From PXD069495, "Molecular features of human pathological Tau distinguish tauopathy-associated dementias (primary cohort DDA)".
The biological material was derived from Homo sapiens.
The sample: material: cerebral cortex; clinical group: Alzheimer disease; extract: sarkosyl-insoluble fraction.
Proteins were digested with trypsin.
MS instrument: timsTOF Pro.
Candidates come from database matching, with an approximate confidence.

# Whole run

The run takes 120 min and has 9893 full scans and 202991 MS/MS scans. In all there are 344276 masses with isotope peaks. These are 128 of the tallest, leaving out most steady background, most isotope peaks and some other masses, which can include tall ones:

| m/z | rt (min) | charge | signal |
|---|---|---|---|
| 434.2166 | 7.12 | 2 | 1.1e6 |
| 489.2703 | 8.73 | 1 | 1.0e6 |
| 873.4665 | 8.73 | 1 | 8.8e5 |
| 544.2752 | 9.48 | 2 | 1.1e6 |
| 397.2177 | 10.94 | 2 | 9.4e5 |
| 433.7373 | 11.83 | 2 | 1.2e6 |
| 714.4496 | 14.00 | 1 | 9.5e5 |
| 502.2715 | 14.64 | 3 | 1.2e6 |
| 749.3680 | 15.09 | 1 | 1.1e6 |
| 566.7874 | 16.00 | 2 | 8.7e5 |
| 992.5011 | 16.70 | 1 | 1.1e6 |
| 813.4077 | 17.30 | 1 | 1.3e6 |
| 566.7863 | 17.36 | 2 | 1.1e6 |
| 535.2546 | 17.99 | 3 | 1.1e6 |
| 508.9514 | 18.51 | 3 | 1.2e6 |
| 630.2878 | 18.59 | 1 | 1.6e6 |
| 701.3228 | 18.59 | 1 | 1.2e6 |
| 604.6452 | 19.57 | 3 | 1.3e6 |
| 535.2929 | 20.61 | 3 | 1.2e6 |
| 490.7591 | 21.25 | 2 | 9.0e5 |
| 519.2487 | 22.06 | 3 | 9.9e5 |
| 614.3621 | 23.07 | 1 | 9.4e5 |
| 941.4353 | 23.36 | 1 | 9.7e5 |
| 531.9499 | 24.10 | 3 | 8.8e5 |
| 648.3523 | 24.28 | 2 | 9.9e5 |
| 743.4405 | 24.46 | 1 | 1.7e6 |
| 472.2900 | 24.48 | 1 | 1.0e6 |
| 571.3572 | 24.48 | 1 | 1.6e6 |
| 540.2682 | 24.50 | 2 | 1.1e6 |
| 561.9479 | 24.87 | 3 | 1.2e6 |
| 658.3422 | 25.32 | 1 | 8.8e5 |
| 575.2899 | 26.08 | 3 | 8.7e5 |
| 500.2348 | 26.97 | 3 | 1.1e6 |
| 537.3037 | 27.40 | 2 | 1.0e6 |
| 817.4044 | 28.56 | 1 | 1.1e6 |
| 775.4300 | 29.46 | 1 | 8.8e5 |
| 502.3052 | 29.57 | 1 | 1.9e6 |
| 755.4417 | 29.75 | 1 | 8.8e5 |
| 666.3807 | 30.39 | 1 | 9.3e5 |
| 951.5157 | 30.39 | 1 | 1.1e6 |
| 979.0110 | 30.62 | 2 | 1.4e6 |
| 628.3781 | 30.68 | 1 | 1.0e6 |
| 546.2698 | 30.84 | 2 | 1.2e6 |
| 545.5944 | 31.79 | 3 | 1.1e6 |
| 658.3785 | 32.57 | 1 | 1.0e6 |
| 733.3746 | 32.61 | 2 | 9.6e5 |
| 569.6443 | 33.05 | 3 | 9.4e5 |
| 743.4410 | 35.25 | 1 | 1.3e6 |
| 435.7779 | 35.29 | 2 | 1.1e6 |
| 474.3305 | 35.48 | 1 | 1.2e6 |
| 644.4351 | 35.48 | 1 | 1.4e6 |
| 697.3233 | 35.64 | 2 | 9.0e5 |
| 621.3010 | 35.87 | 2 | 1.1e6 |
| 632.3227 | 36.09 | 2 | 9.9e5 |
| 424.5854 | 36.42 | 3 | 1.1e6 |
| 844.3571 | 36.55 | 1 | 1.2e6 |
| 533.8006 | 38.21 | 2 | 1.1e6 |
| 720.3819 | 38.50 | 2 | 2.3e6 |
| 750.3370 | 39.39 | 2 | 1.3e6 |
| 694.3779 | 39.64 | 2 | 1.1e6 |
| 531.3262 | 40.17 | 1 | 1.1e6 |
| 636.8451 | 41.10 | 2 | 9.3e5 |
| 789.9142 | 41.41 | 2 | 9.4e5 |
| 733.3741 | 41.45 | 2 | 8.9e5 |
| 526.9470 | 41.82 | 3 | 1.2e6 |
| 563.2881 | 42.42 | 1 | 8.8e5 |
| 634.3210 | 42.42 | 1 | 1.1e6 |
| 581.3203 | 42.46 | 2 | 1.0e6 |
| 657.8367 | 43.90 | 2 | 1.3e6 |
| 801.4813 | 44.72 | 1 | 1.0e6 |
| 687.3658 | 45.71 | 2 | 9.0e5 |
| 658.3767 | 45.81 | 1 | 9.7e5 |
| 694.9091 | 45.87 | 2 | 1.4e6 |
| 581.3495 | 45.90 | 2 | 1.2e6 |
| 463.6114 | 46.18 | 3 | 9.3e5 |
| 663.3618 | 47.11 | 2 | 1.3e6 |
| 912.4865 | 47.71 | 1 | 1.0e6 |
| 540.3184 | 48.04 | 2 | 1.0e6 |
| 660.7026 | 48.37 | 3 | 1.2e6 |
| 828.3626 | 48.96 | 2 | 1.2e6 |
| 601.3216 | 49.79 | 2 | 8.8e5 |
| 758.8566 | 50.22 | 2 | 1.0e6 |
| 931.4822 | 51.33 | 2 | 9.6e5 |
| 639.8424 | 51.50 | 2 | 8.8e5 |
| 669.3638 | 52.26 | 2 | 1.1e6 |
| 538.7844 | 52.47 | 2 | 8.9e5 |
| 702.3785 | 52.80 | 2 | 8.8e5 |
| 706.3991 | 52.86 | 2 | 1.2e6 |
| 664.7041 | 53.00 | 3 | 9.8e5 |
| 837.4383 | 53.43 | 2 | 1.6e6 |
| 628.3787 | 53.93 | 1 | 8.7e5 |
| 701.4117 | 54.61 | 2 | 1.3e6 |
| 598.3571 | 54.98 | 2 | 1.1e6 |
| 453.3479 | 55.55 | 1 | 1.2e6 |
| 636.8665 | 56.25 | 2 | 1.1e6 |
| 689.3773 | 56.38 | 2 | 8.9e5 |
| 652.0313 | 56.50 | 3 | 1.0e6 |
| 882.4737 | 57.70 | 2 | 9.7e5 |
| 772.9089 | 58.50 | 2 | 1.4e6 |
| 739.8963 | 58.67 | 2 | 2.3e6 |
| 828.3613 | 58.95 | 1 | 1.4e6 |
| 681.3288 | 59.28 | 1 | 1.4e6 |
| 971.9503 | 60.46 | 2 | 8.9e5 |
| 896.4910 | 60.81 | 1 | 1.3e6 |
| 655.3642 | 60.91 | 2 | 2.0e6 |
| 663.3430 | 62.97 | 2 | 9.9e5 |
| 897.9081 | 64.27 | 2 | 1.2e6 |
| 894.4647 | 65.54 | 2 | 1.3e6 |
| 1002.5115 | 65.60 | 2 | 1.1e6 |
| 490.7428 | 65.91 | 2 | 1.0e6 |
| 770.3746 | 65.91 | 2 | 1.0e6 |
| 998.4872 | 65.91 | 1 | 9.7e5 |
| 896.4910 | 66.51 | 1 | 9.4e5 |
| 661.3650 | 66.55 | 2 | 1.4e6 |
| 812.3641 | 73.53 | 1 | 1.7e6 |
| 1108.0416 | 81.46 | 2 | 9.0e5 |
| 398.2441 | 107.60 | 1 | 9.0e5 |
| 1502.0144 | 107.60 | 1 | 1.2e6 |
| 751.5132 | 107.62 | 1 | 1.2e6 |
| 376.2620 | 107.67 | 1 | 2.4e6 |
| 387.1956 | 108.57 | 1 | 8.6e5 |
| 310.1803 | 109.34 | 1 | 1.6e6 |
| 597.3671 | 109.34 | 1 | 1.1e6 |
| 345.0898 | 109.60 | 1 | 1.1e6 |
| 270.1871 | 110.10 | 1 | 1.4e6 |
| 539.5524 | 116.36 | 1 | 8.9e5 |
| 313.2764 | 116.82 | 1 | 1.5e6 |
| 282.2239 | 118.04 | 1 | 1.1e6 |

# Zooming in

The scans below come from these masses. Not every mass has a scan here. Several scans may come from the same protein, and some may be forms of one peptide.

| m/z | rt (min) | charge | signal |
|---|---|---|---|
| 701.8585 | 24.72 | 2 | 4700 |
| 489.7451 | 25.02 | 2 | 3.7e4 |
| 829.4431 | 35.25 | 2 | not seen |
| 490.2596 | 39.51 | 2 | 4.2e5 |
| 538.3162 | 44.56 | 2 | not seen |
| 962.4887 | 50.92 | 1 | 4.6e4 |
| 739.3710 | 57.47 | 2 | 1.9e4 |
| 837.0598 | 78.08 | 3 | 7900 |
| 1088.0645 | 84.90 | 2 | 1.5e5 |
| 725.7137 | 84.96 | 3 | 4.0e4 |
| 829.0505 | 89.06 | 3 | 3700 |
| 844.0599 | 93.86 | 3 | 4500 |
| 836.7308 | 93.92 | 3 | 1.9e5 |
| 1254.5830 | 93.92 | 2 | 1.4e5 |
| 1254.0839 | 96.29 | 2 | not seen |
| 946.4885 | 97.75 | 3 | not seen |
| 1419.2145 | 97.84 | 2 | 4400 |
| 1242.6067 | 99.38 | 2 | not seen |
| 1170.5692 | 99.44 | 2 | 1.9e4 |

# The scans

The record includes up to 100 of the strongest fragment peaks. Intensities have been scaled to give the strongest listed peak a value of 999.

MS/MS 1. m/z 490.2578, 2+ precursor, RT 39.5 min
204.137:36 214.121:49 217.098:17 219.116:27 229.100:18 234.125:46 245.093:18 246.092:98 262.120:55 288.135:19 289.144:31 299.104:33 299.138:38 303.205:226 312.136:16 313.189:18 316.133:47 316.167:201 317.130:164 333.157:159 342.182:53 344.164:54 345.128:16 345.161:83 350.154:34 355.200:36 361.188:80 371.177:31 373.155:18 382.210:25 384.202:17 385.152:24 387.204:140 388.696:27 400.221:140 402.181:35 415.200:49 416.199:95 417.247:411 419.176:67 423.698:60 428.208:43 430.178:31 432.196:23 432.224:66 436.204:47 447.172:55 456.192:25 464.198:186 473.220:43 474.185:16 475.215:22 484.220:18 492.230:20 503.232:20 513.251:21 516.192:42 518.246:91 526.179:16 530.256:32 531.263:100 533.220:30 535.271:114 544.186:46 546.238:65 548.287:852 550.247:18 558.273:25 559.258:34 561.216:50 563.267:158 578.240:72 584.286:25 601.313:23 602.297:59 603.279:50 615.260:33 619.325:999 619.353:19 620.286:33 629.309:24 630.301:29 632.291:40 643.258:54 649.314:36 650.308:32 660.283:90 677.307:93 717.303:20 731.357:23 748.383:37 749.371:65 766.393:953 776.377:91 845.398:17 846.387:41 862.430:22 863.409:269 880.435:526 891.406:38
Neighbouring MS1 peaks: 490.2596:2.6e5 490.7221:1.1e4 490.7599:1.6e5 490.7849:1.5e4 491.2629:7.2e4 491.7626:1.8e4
Peak labels: 619.325 (y6) | 766.393 (y7) | 548.287 (y5) | 880.435 (y8) | 417.247 (y4) | 863.409 (y8-NH3) | 303.205 (y3) | 464.198 (NFAM internal) | 317.130 (AMN internal) | 333.157 (NFA internal) | 563.267 (b5) | 400.221 (y4-NH3) | 535.271 (a5) | 531.263 (y5-NH3) | 246.092 (MN internal) | 416.199 (AMNV internal) | 677.307 (b6) | 776.377 (b7) | 660.283 (b6-NH3) | 345.161 (MNV internal) | 361.188 (b3) | 432.224 (b4) | 749.371 (y7-NH3) | 546.238 (b5-NH3) | 602.297 (y6-NH3) | 262.120 (NF internal) | 344.164 (b3-NH3) | 415.200 (b4-NH3) | 214.121 (b2) | 234.125 (NF-CO internal) | 748.383 (a7) | 204.137 (y2) | 649.314 (a6) | 402.181 (MNVG internal) | 350.154 (FAM internal) | 219.116 (FA internal)
Rank 1: VNFAMNVGK, high, 99%

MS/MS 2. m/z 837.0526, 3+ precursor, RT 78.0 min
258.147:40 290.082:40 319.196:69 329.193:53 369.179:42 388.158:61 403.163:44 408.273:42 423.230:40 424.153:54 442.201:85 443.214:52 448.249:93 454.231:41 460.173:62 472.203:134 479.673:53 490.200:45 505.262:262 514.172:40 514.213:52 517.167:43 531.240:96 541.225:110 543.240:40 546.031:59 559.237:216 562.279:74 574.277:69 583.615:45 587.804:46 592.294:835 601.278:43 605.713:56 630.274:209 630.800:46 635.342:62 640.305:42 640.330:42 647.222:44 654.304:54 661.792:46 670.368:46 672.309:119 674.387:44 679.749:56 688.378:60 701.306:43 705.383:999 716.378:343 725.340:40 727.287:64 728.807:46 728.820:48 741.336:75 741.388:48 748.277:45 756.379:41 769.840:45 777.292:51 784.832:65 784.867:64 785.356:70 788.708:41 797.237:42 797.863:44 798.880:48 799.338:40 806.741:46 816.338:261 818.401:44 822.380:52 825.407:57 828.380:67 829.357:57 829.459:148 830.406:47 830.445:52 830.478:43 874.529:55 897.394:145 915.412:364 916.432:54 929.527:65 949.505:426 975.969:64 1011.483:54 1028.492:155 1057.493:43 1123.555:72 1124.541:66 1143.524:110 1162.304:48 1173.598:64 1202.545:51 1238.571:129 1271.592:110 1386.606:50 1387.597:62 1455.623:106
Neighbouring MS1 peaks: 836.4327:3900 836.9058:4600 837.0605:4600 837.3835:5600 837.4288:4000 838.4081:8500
Peak labels: 705.383 (y7) | 592.294 (y6) | 949.505 (y9) | 915.412 (b10) | 505.262 (y5) | 816.338 (b9) | 559.237 (b6) | 630.274 (b7) | 1028.492 (b11) | 897.394 (b10-H2O) | 1238.571 (y11) | 1143.524 (b12) | 541.225 (b6-H2O) | 1271.592 (b14) | 531.240 (a6) | 448.249 (y4) | 741.336 (y14++) | 562.279 (y10++) | 1123.555 (y10) | 574.277 (y6-H2O) | 319.196 (y3) | 975.969 (y19++) | 727.287 (b8-H2O) | 1387.597 (b15 isotope) | 460.173 (b5) | 1011.483 (b11-NH3) | 1386.606 (b15) | 403.163 (DC[Propionamide]I internal) | 818.401 (y8-H2O) | 797.863 (y15++) | 258.147 (LSG internal) | 290.082 (DC[Propionamide] internal)
Rank 1: AEGSDVAN[Deamidated]AVLDGADC[Propionamide]IMLSGETAK, fairly high, 95%

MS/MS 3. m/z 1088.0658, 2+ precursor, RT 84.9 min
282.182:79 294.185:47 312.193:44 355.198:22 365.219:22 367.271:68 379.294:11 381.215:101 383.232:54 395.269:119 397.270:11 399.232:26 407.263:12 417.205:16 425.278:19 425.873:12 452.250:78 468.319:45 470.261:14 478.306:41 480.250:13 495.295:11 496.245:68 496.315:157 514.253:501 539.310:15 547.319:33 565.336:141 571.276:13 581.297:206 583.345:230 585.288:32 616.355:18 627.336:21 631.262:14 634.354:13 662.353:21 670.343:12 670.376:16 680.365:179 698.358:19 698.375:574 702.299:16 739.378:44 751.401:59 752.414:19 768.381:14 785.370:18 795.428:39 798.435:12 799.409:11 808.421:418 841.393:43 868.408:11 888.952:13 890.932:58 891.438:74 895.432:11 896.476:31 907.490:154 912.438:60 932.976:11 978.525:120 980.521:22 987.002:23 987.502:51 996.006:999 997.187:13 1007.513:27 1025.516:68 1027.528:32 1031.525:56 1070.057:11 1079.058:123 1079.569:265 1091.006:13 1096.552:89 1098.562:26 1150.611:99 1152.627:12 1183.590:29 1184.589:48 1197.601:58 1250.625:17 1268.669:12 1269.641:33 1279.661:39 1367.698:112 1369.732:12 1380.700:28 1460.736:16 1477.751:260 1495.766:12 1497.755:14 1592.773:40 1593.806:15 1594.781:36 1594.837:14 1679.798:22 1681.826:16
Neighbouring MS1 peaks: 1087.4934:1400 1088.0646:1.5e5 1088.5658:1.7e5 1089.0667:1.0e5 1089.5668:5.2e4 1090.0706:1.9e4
Peak labels: 996.006 (y20++) | 698.375 (b7) | 514.253 (PITSD internal) | 808.421 (y8) | 1079.569 (y11) | 1477.751 (y15) | 583.345 (b6) | 581.297 (y5) | 680.365 (y6) | 496.315 (b5) | 907.490 (y9) | 565.336 (b6-H2O) | 1079.058 (p-H2O++) | 978.525 (y10) | 395.269 (b4) | 1367.698 (b14) | 381.215 (y3) | 1150.611 (y12) | 1096.552 (b11) | 282.182 (b3) | 452.250 (y4) | 891.438 (y18++ isotope) | 1025.516 (b10) | 367.271 (a4) | 751.401 (y7) | 890.932 (y18++) | 1197.601 (b12) | 1031.525 (y21++) | 383.232 (APIT internal) | 987.502 (y20-NH3++) | 294.185 (y2) | 468.319 (a5) | 739.378 (y15++) | 312.193 (PIT internal) | 478.306 (b5-H2O) | 1592.773 (y16) | 1279.661 (y13) | 795.428 (b8) | 896.476 (b9) | 1380.700 (y14) | 1007.513 (b10-H2O) | 987.002 (y20-H2O++) | 1679.798 (y17) | 662.353 (y6-H2O) | 1250.625 (b13-H2O) | 1460.736 (y15-NH3) | 670.376 (a7) | 1594.837 (b17) | 571.276 (PTEATA internal) | 1495.766 (b16)
Rank 1: LAPITSDPTEATAVGAVEASFK, high, 99%

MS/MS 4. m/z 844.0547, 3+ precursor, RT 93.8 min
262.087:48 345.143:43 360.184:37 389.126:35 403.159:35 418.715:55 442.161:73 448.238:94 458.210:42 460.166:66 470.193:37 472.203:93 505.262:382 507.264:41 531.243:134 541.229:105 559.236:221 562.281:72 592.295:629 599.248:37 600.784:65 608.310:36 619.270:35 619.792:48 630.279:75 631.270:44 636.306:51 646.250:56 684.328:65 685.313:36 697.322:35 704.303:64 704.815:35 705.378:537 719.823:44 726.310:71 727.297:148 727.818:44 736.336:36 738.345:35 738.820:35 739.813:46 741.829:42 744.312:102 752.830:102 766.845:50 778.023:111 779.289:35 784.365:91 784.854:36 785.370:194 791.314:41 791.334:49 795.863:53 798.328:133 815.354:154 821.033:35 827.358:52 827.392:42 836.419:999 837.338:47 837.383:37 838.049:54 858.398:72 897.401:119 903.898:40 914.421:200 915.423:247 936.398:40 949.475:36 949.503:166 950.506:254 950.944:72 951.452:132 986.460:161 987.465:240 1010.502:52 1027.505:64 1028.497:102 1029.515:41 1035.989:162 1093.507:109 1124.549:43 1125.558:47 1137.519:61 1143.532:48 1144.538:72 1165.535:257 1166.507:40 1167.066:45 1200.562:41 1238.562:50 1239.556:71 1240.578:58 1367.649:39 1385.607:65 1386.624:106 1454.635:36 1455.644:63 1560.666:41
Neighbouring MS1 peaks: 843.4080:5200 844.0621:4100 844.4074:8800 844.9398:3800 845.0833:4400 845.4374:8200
Relative to scan 2, the neutral mass is about 21.01 Da heavier. Shared peaks include scan 2's b7, y4, y5, y6, y7, y9, y10++ and y11. Shifted by that mass, divided by the ion's charge: scan 2's y19++ to 986.460.
Peak labels: 836.419 (y8) | 592.295 (y6) | 705.378 (y7) | 505.262 (y5) | 1165.535 (y23++) | 559.236 (b6) | 914.421 (b10) | 949.503 (y9) | 1035.989 (y20++) | 986.460 (y19++) | 815.354 (b9) | 727.297 (b8-NH3) | 531.243 (a6) | 798.328 (b9-NH3) | 951.452 (y18++ isotope) | 897.401 (b10-NH3) | 1093.507 (y21++) | 541.229 (b6-H2O) | 744.312 (b8) | 448.238 (y4) | 630.279 (b7) | 442.161 (b5-H2O) | 562.281 (y10++) | 950.944 (y18++) | 858.398 (y16++) | 1239.556 (y11 isotope) | 726.310 (b8-H2O) | 460.166 (b5) | 1027.505 (b11) | 418.715 (y8++) | 838.049 (p-H2O+++) | 1238.562 (y11) | 619.792 (y11++) | 345.143 (b4)
Rank 1: AEGSDVANAVLDGADC[Propionamide]IMLSGETAK, carrying a sodium ion in place of a proton (+21.982 Da) at an undetermined site, fairly high, 90%

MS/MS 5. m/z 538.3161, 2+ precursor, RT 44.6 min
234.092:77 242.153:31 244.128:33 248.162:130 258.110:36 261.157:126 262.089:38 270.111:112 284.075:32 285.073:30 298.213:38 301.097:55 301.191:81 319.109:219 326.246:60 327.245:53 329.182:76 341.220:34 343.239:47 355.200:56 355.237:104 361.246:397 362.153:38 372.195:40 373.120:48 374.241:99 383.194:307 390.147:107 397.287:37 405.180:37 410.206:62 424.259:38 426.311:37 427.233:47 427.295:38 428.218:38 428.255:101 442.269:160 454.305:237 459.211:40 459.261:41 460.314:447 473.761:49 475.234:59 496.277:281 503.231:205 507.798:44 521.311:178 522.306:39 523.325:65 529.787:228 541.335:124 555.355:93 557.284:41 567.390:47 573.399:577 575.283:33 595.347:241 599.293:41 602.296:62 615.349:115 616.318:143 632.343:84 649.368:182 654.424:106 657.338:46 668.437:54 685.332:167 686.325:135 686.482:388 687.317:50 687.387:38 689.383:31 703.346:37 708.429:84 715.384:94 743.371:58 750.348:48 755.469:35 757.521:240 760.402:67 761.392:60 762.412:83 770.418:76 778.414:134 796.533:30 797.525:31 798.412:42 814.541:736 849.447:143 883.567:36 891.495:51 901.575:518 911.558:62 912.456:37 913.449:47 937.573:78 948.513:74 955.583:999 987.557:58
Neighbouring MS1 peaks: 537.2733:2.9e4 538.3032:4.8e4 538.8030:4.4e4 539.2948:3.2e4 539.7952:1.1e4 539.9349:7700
Peak labels: 814.541 (y8) | 573.399 (y5) | 901.575 (y9) | 460.314 (y4) | 361.246 (y3) | 686.482 (y6) | 757.521 (y7) | 319.109 (b3) | 503.231 (b5) | 616.318 (b6) | 248.162 (y2) | 390.147 (b4) | 355.237 (GAII internal) | 715.384 (b7) | 234.092 (a2) | 329.182 (SGAI internal) | 326.246 (IIV internal) | 475.234 (a5) | 301.097 (b3-H2O) | 343.239 (y3-H2O) | 687.387 (a7) | 298.213 (AII internal) | 262.089 (b2) | 362.153 (a4) | 427.295 (IVLT internal) | 883.567 (y9-H2O) | 796.533 (y8-H2O)
Rank 1: C[Propionamide]SGAIIVLTK, high, 99%

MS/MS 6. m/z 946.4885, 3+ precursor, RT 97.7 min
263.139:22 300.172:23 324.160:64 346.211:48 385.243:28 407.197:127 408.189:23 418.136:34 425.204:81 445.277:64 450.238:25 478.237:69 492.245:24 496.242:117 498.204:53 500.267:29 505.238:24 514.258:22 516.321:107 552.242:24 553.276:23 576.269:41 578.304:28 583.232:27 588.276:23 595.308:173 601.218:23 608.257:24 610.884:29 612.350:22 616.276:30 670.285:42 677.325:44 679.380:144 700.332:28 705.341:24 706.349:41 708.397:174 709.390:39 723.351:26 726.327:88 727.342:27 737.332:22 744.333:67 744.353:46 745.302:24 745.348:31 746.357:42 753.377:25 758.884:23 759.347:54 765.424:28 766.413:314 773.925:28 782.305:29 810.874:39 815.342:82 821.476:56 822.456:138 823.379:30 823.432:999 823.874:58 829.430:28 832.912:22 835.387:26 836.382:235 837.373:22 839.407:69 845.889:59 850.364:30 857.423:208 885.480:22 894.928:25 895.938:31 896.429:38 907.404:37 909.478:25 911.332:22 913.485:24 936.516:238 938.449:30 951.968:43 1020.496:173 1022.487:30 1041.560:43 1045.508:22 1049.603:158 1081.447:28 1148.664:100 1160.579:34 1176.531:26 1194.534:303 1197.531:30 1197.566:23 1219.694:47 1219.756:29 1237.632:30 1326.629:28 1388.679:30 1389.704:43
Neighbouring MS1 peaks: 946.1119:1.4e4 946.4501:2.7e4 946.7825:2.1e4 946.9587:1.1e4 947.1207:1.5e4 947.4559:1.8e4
Peak labels: 823.432 (y8) | 766.413 (y7) | 1194.534 (b10) | 936.516 (y9) | 857.423 (b8) | 595.308 (PPETAV internal) | 1020.496 (b9) | 1049.603 (y10) | 679.380 (y6) | 822.456 (y16++) | 496.242 (PPETA internal) | 516.321 (y5) | 1148.664 (y11) | 726.327 (b7-H2O) | 425.204 (PPET internal) | 839.407 (b8-H2O) | 744.333 (b7) | 445.277 (y4) | 498.204 (C[Propionamide]PPE internal) | 346.211 (y3) | 1219.694 (y12) | 1160.579 (y21-H2O++) | 500.267 (b5) | 829.430 (a8) | 385.243 (TAVL internal) | 773.925 (y15++) | 765.424 (y15-NH3++) | 1176.531 (b10-H2O) | 909.478 (y17++)
Rank 1: EGILSDEIYC[Propionamide]PPETAVLLGSYAVQAK, high, 99%

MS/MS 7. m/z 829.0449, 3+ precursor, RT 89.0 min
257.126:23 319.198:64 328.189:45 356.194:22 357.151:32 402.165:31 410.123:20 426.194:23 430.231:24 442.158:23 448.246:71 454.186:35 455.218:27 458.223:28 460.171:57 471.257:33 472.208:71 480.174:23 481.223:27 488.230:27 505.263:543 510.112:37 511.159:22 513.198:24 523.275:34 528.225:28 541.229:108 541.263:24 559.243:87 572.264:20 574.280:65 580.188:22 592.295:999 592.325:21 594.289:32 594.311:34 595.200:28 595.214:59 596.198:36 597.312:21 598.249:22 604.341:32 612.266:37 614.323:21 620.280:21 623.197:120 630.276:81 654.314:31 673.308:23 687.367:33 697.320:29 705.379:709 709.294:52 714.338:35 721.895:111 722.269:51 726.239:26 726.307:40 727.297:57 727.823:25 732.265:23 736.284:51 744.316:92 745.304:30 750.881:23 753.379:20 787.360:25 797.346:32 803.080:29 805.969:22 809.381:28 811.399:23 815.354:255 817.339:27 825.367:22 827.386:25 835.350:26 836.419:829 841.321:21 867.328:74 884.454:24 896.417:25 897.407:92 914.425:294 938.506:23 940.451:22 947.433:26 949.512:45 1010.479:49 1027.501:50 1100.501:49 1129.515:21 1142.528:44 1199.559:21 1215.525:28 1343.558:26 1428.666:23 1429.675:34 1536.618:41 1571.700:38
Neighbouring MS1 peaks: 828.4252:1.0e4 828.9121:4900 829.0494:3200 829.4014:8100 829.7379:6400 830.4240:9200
Against scan 2, the neutral mass is about 24.02 Da lighter. Shared peaks include that scan's b6, b7, y3, y4, y5, y6, y7 and y9.
Peak labels: 592.295 (y6) | 836.419 (y8) | 705.379 (y7) | 505.263 (y5) | 914.425 (b10) | 815.354 (b9) | 541.229 (b6-H2O) | 744.316 (b8) | 897.407 (b10-NH3) | 559.243 (b6) | 630.276 (b7) | 448.246 (y4) | 574.280 (y6-H2O) | 319.198 (y3) | 460.171 (b5) | 727.297 (b8-NH3) | 1027.501 (b11) | 1010.479 (b11-NH3) | 1100.501 (y10) | 949.512 (y9) | 328.189 (VLD internal) | 1142.528 (b12) | 1536.618 (b16) | 726.307 (b8-H2O) | 1571.700 (y15) | 612.266 (b7-H2O) | 687.367 (y7-H2O) | 797.346 (b9-H2O) | 1215.525 (y11) | 488.230 (y5-NH3) | 896.417 (b10-H2O) | 787.360 (a9) | 430.231 (y4-H2O) | 257.126 (ANA internal) | 442.158 (b5-H2O) | 356.194 (VANA internal) | 1199.559 (b13)
Rank 1: AEGSDVANAVLDGADC[Trioxidation]IMLSGETAK, fairly high, 90%

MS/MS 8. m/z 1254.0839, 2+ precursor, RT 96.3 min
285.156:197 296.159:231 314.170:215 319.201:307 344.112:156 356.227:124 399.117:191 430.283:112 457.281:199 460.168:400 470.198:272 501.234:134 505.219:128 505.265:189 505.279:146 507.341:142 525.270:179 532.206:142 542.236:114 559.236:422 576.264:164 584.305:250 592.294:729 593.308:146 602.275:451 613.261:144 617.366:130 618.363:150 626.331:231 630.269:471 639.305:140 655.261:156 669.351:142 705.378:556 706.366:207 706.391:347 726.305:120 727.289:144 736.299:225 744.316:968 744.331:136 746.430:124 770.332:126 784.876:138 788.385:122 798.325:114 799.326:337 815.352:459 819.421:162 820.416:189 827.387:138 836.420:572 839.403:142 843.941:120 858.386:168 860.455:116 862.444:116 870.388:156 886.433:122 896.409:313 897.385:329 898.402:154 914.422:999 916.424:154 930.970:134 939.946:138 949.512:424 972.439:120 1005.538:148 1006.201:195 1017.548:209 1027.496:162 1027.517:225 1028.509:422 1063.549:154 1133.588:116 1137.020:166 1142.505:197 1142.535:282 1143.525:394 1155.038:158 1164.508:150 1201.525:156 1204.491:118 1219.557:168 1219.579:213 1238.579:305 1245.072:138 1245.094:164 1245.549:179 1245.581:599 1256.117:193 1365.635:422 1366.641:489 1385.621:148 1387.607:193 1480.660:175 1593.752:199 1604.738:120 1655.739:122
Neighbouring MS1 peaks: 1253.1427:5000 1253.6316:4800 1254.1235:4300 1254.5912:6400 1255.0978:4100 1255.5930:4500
Peak labels: nothing assigned
Rank 1: none found

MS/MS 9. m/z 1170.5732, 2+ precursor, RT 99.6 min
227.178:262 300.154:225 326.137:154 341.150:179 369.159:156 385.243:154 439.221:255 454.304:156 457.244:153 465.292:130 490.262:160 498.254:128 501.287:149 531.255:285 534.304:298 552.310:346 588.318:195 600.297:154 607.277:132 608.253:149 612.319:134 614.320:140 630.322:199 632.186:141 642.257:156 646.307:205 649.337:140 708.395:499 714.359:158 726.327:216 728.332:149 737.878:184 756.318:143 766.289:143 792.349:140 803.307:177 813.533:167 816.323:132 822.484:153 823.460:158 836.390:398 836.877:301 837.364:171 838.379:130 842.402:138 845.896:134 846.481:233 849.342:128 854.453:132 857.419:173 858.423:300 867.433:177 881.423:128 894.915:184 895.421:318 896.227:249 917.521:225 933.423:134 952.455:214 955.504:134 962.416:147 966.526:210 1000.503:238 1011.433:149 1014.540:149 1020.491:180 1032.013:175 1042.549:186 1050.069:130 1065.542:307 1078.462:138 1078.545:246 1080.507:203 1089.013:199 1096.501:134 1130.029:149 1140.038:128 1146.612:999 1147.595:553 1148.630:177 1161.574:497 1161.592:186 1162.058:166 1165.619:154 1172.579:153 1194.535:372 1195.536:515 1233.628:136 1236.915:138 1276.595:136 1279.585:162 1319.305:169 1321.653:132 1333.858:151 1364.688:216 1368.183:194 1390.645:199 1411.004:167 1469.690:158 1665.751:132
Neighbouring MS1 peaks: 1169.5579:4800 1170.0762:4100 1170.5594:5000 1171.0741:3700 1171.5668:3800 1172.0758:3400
Relative to scan 6, the neutral mass is about 497.31 Da lighter. The peaks in common include that scan's b8, b9 and b10.
Peak labels: 1146.612 (y11) | 1195.536 (b10 isotope) | 1161.574 (p-H2O++) | 1194.535 (b10) | 552.310 (y5) | 439.221 (y4) | 300.154 (b3) | 726.327 (b7-H2O) | 1020.491 (b9) | 857.419 (b8) | 1162.058 (p-NH3++) | 823.460 (y8) | 326.137 (y3)
Rank 1: EGILSDEIYC[Propionamide]PPETAVLLGSY, fairly high, 90%

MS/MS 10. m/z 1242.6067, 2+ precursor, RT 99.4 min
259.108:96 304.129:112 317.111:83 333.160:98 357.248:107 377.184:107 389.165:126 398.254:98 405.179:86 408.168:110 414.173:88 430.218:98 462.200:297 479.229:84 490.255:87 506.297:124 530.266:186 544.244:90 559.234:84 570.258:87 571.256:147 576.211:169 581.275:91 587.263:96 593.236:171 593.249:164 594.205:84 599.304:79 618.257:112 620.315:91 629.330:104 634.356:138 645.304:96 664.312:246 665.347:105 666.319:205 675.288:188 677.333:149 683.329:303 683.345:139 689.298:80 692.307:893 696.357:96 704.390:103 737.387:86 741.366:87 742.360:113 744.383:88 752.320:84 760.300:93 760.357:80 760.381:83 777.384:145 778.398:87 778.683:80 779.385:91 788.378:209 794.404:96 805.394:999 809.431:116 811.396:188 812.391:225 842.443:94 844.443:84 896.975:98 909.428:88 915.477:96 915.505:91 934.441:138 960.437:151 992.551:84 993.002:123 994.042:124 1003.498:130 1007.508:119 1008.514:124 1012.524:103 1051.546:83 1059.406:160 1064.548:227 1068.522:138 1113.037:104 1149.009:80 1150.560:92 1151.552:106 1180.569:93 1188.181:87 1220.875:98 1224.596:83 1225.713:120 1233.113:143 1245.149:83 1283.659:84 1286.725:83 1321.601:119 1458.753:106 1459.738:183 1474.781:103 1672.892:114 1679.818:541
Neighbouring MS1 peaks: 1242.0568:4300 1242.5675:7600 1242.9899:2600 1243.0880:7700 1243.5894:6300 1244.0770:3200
Peak labels: 805.394 (b7) | 692.307 (b6) | 1679.818 (y15) | 462.200 (b4) | 664.312 (a6) | 788.378 (b7-NH3) | 675.288 (b6-NH3) | 593.236 (b5) | 576.211 (b5-NH3) | 1003.498 (b9) | 333.160 (b3) | 741.366 (y13++) | 405.179 (QFE internal) | 1051.546 (y9)
Rank 1: GQFEMVIPTEDSVITEMTSTLR, fairly high, 90%

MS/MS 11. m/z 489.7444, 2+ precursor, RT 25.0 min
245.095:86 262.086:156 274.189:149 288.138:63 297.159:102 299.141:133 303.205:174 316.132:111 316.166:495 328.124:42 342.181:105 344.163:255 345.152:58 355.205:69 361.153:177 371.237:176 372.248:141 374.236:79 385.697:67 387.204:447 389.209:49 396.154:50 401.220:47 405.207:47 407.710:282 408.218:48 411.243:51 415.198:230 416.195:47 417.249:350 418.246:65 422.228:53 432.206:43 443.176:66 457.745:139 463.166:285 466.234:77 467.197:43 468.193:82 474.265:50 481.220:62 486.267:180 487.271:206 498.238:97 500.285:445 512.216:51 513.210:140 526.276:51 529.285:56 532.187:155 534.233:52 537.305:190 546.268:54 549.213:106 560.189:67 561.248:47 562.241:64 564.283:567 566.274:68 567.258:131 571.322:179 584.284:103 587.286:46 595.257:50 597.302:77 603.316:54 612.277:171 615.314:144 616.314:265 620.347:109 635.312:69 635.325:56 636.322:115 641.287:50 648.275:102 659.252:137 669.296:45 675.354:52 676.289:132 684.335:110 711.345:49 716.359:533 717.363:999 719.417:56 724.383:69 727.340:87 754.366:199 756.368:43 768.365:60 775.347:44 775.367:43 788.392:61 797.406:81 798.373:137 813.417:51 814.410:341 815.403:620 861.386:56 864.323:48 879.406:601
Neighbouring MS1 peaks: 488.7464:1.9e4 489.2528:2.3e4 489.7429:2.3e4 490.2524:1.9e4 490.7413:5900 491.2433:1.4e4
Peak labels: 815.403 (y8-CH4SO) | 879.406 (y8) | 564.283 (y5) | 316.166 (a3) | 387.204 (a4) | 500.285 (y5-CH4SO) | 417.249 (y4) | 463.166 (N[Ammonia-loss]FAM[Oxidation] internal) | 344.163 (b3) | 415.198 (b4) | 571.322 (y6-CH4SO) | 361.153 (M[Oxidation]NV internal) | 303.205 (y3) | 612.277 (b6-CH4SO) | 457.745 (p-CH4SO++) | 659.252 (b6-NH3) | 676.289 (b6) | 316.132 (N[Ammonia-loss]FA internal) | 498.238 (b5-CH4SO) | 635.312 (y6) | 562.241 (b5) | 711.345 (b7-CH4SO) | 775.347 (b7)
Rank 1: VN[Ammonia-loss]FAM[Oxidation]NVGK, low, 40%

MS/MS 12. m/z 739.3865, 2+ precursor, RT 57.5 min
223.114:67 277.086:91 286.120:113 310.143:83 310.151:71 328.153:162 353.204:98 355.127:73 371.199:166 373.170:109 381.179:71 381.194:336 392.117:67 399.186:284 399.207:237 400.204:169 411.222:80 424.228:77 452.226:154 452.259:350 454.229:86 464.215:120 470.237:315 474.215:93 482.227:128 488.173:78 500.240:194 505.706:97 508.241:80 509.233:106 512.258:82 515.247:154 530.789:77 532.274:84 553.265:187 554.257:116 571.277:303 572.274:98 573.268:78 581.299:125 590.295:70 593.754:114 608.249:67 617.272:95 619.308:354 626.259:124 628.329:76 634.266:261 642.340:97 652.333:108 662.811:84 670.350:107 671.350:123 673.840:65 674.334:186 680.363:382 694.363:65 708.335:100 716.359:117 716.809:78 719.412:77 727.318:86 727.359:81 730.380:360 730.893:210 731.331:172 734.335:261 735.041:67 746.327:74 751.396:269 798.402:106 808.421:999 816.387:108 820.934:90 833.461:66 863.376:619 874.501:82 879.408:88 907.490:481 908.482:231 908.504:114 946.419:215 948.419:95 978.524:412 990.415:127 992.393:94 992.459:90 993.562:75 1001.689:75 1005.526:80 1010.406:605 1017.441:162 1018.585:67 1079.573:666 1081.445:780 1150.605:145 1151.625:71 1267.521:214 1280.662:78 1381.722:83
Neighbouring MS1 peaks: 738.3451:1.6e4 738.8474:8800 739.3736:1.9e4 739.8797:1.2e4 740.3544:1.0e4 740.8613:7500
Relative to scan 3, the neutral mass is about 697.36 Da lighter. Shared peaks include that scan's y5, y6, y7, y8, y9, y10, y11 and y12. Moved by the same mass: that scan's b10 to 328.153 (b3 here), b11 to 399.186 (b4 here), b12 to 500.240 (b5 here), b14 to 670.350 (b7 here), b16 to 798.402 (b9 here).
Peak labels: 808.421 (y8) | 1079.573 (y11) | 907.490 (y9) | 978.524 (y10) | 680.363 (y6) | 730.380 (p-H2O++) | 452.259 (y4) | 571.277 (b6) | 399.186 (b4) | 751.396 (y7) | 500.240 (b5) | 553.265 (b6-H2O) | 328.153 (b3) | 1150.605 (y12) | 482.227 (b5-H2O) | 581.299 (y5) | 373.170 (EATA internal) | 652.333 (b7-H2O) | 670.350 (b7) | 798.402 (b9) | 310.143 (b3-H2O) | 727.359 (b8) | 381.179 (b4-H2O)
Rank 1: PTEATAVGAVEASFK, high, 99%

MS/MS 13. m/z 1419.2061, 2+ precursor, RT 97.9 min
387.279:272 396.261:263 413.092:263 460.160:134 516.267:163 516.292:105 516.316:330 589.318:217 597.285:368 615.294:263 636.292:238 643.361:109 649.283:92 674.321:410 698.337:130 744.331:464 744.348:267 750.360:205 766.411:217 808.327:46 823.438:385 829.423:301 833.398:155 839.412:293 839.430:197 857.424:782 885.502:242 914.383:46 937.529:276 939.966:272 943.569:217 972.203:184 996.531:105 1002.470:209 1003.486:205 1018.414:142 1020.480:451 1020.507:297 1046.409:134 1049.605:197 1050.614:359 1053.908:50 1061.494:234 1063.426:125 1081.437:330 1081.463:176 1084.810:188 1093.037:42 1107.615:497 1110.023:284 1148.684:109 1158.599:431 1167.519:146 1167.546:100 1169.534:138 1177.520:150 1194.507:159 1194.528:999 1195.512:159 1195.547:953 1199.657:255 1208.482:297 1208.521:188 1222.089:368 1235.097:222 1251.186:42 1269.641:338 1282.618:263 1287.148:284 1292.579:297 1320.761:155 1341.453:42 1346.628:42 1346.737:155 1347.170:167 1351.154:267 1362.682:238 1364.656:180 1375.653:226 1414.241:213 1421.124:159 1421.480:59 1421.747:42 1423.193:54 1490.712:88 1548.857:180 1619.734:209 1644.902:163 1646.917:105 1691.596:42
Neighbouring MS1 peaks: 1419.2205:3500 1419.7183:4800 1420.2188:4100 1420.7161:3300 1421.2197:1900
Same neutral mass as scan 6, in a different charge state and at about the same time. Shared peaks include scan 6's b8, b9, b10, y5, y7, y8, y10 and y11.
Peak labels: 1194.528 (b10) | 857.424 (b8) | 1020.480 (b9) | 823.438 (y8) | 597.285 (b6-H2O) | 1269.641 (y23++) | 516.316 (y5) | 839.412 (b8-H2O) | 744.348 (b7) | 615.294 (b6) | 766.411 (y7) | 1002.470 (b9-H2O) | 1049.605 (y10) | 1320.761 (y13) | 1148.684 (y11)
Rank 1: EGILSDEIYC[Propionamide]PPETAVLLGSYAVQAK, fairly high, 90%

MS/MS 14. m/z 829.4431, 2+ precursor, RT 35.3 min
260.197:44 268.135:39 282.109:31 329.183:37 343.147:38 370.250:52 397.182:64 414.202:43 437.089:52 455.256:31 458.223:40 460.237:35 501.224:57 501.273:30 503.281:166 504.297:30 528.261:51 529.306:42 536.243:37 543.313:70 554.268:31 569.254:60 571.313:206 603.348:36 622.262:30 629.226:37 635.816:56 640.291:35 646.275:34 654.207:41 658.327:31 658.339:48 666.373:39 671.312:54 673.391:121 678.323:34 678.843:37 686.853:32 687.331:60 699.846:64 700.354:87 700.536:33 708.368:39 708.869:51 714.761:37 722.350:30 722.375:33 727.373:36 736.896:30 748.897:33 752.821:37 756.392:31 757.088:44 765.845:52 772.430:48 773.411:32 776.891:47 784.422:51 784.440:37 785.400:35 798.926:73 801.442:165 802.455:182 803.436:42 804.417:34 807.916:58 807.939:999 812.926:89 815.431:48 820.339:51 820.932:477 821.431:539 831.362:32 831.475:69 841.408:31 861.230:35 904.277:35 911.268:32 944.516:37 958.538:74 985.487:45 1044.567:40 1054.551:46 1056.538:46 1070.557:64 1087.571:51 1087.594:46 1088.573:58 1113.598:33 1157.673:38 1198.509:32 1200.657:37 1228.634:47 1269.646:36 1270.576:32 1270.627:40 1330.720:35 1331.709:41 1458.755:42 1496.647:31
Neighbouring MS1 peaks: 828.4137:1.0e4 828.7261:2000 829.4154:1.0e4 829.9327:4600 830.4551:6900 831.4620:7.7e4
Peak labels: 821.431 (p-NH3++ isotope) | 820.932 (p-NH3++) | 571.313 (b5) | 503.281 (y4) | 801.442 (y7) | 673.391 (y6) | 700.354 (b6) | 958.538 (y8) | 543.313 (a5) | 1070.557 (y9-NH3) | 699.846 (b12++) | 1088.573 (y9 isotope) | 635.816 (b11++) | 784.422 (y7-NH3) | 1087.571 (y9) | 1056.538 (b9) | 985.487 (b8) | 260.197 (y2) | 414.202 (QAVD internal) | 1458.755 (y12) | 458.223 (b4) | 1270.627 (b11) | 329.183 (b3) | 1200.657 (y10) | 785.400 (y13-NH3++) | 756.392 (b13++)
Rank 1: AKEELER[Deamidated]QAVDQIK, fairly high, 90%

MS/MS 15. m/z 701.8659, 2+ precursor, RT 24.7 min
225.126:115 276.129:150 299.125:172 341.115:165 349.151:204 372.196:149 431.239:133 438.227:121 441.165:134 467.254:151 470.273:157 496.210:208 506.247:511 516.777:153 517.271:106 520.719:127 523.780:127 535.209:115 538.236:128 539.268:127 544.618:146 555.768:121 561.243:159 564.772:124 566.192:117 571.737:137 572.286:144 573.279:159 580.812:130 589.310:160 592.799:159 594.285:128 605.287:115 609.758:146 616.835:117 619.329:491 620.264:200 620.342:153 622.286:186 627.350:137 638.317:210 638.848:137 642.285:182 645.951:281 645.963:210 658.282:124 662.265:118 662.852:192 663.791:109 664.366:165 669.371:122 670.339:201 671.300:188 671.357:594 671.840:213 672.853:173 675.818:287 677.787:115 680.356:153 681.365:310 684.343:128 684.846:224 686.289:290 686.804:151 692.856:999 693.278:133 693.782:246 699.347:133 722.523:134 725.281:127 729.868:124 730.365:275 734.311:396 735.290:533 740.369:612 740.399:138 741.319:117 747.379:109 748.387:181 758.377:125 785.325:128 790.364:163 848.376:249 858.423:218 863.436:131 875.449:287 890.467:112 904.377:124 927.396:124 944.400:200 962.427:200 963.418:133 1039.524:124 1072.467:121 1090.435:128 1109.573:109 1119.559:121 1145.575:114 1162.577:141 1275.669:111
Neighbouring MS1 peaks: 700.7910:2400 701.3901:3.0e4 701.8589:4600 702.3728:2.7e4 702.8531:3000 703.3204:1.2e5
Peak labels: 692.856 (p-H2O++) | 506.247 (y4) | 619.329 (y5) | 875.449 (y7) | 730.365 (y6-NH3) | 858.423 (y7-NH3) | 638.317 (b5-H2O) | 516.777 (y8++) | 572.286 (y9-H2O++) | 438.227 (y7++) | 555.768 (b9-NH3++) | 225.126 (b2-NH3) | 747.379 (y6) | 1109.573 (b9-H2O)
Rank 1: QLER[Deamidated]QQLETEK, very low, 35%

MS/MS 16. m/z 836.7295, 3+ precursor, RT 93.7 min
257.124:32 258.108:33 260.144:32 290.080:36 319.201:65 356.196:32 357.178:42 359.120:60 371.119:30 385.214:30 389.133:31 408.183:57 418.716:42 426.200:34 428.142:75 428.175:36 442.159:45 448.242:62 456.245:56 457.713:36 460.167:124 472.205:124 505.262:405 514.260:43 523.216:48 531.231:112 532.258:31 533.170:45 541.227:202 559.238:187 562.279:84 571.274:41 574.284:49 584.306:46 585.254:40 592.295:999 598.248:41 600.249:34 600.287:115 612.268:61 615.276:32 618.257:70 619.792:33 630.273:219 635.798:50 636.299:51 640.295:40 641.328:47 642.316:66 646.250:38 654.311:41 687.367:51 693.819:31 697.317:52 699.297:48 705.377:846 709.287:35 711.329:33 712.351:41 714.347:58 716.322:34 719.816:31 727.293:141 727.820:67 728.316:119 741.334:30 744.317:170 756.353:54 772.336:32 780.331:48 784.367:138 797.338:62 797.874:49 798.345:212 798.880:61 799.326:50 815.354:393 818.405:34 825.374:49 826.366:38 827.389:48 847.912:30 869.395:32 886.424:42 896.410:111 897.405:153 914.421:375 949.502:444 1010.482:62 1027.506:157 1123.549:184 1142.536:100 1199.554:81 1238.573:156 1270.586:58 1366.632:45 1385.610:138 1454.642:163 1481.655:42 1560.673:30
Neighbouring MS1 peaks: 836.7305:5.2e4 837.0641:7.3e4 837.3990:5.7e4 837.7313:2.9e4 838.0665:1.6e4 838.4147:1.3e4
Against scan 2, this peptide measures about 0.97 Da lighter. The peaks in common include that scan's y6, y7, y9, y10, y10++, y11, y14++ and y15++. Moved by the same mass: scan 2's b9 to 815.354, b11 to 1027.506, b12 to 1142.536, b15 to 1385.610.
Peak labels: 592.295 (y6) | 705.377 (y7) | 949.502 (y9) | 505.262 (y5) | 815.354 (b9) | 914.421 (b10) | 630.273 (b7) | 541.227 (b6-H2O) | 559.238 (b6) | 1123.549 (y10) | 744.317 (b8) | 1027.506 (b11) | 1238.573 (y11) | 897.405 (b10-NH3) | 727.293 (b8-NH3) | 1385.610 (b15) | 460.167 (b5) | 896.410 (b10-H2O) | 1142.536 (b12) | 562.279 (y10++) | 1199.554 (b13) | 319.201 (y3) | 797.338 (b9-H2O) | 448.242 (y4) | 1010.482 (b11-NH3) | 612.268 (b7-H2O) | 359.120 (DGAD internal) | 1270.586 (b14) | 687.367 (y7-H2O) | 574.284 (y6-H2O) | 797.874 (y15++) | 1366.632 (y13) | 442.159 (b5-H2O) | 418.716 (y8++) | 1481.655 (y14) | 886.424 (a10) | 357.178 (LDGA internal) | 290.080 (DC[Propionamide] internal) | 716.322 (a8) | 818.405 (y8-H2O) | 258.108 (b3) | 619.792 (y11++) | 356.196 (VANA internal) | 257.124 (ANA internal) | 389.133 (EGSD internal) | 532.258 (C[Propionamide]IML internal) | 741.334 (y14++)
Rank 1: AEGSDVANAVLDGADC[Propionamide]IMLSGETAK, high, 99%

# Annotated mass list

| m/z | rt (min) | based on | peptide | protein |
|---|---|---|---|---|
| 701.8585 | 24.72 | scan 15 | QLER[Deamidated]QQLETEK (only a guess) | EZR, if the peptide is right |
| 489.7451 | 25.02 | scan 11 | VN[Ammonia-loss]FAM[Oxidation]NVGK (only a guess) | PKM, if the peptide is right |
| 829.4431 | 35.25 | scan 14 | AKEELER[Deamidated]QAVDQIK | EZR |
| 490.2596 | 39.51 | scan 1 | VNFAMNVGK | PKM |
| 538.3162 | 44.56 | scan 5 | C[Propionamide]SGAIIVLTK | PKM |
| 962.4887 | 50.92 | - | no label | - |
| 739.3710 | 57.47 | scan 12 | PTEATAVGAVEASFK | PKM |
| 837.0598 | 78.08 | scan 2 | AEGSDVAN[Deamidated]AVLDGADC[Propionamide]IMLSGETAK | PKM |
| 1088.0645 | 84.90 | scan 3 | LAPITSDPTEATAVGAVEASFK | PKM |
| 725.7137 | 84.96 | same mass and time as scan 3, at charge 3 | LAPITSDPTEATAVGAVEASFK | PKM |
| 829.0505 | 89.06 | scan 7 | AEGSDVANAVLDGADC[Trioxidation]IMLSGETAK | PKM |
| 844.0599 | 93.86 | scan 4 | AEGSDVANAVLDGADC[Propionamide]IMLSGETAK with a sodium ion in place of a proton (+21.982 Da); the site is not settled | PKM |
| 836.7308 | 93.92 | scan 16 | AEGSDVANAVLDGADC[Propionamide]IMLSGETAK | PKM |
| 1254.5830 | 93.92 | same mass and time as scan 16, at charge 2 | AEGSDVANAVLDGADC[Propionamide]IMLSGETAK | PKM |
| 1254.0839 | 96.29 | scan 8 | no label | - |
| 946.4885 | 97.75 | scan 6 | EGILSDEIYC[Propionamide]PPETAVLLGSYAVQAK | EZR |
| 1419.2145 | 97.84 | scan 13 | EGILSDEIYC[Propionamide]PPETAVLLGSYAVQAK | EZR |
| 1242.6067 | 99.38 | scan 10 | GQFEMVIPTEDSVITEMTSTLR | DOCK4 |
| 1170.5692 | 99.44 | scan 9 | EGILSDEIYC[Propionamide]PPETAVLLGSY | EZR |

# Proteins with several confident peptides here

- Scans 1, 2, 3, 4, 5, 7, 12 and 16: 5 peptides of Pyruvate kinase PKM (PKM, P14618). These scans cover residues 343-367, 401-422, 424-433 and 490-498 of its 531 residues. Scan 11 may belong here too.
- Scans 6, 9, 13 and 14: 3 peptides of Ezrin (EZR, P15311). These scans cover residues 108-133 and 399-412 of its 586 residues. Scan 15 may belong here too.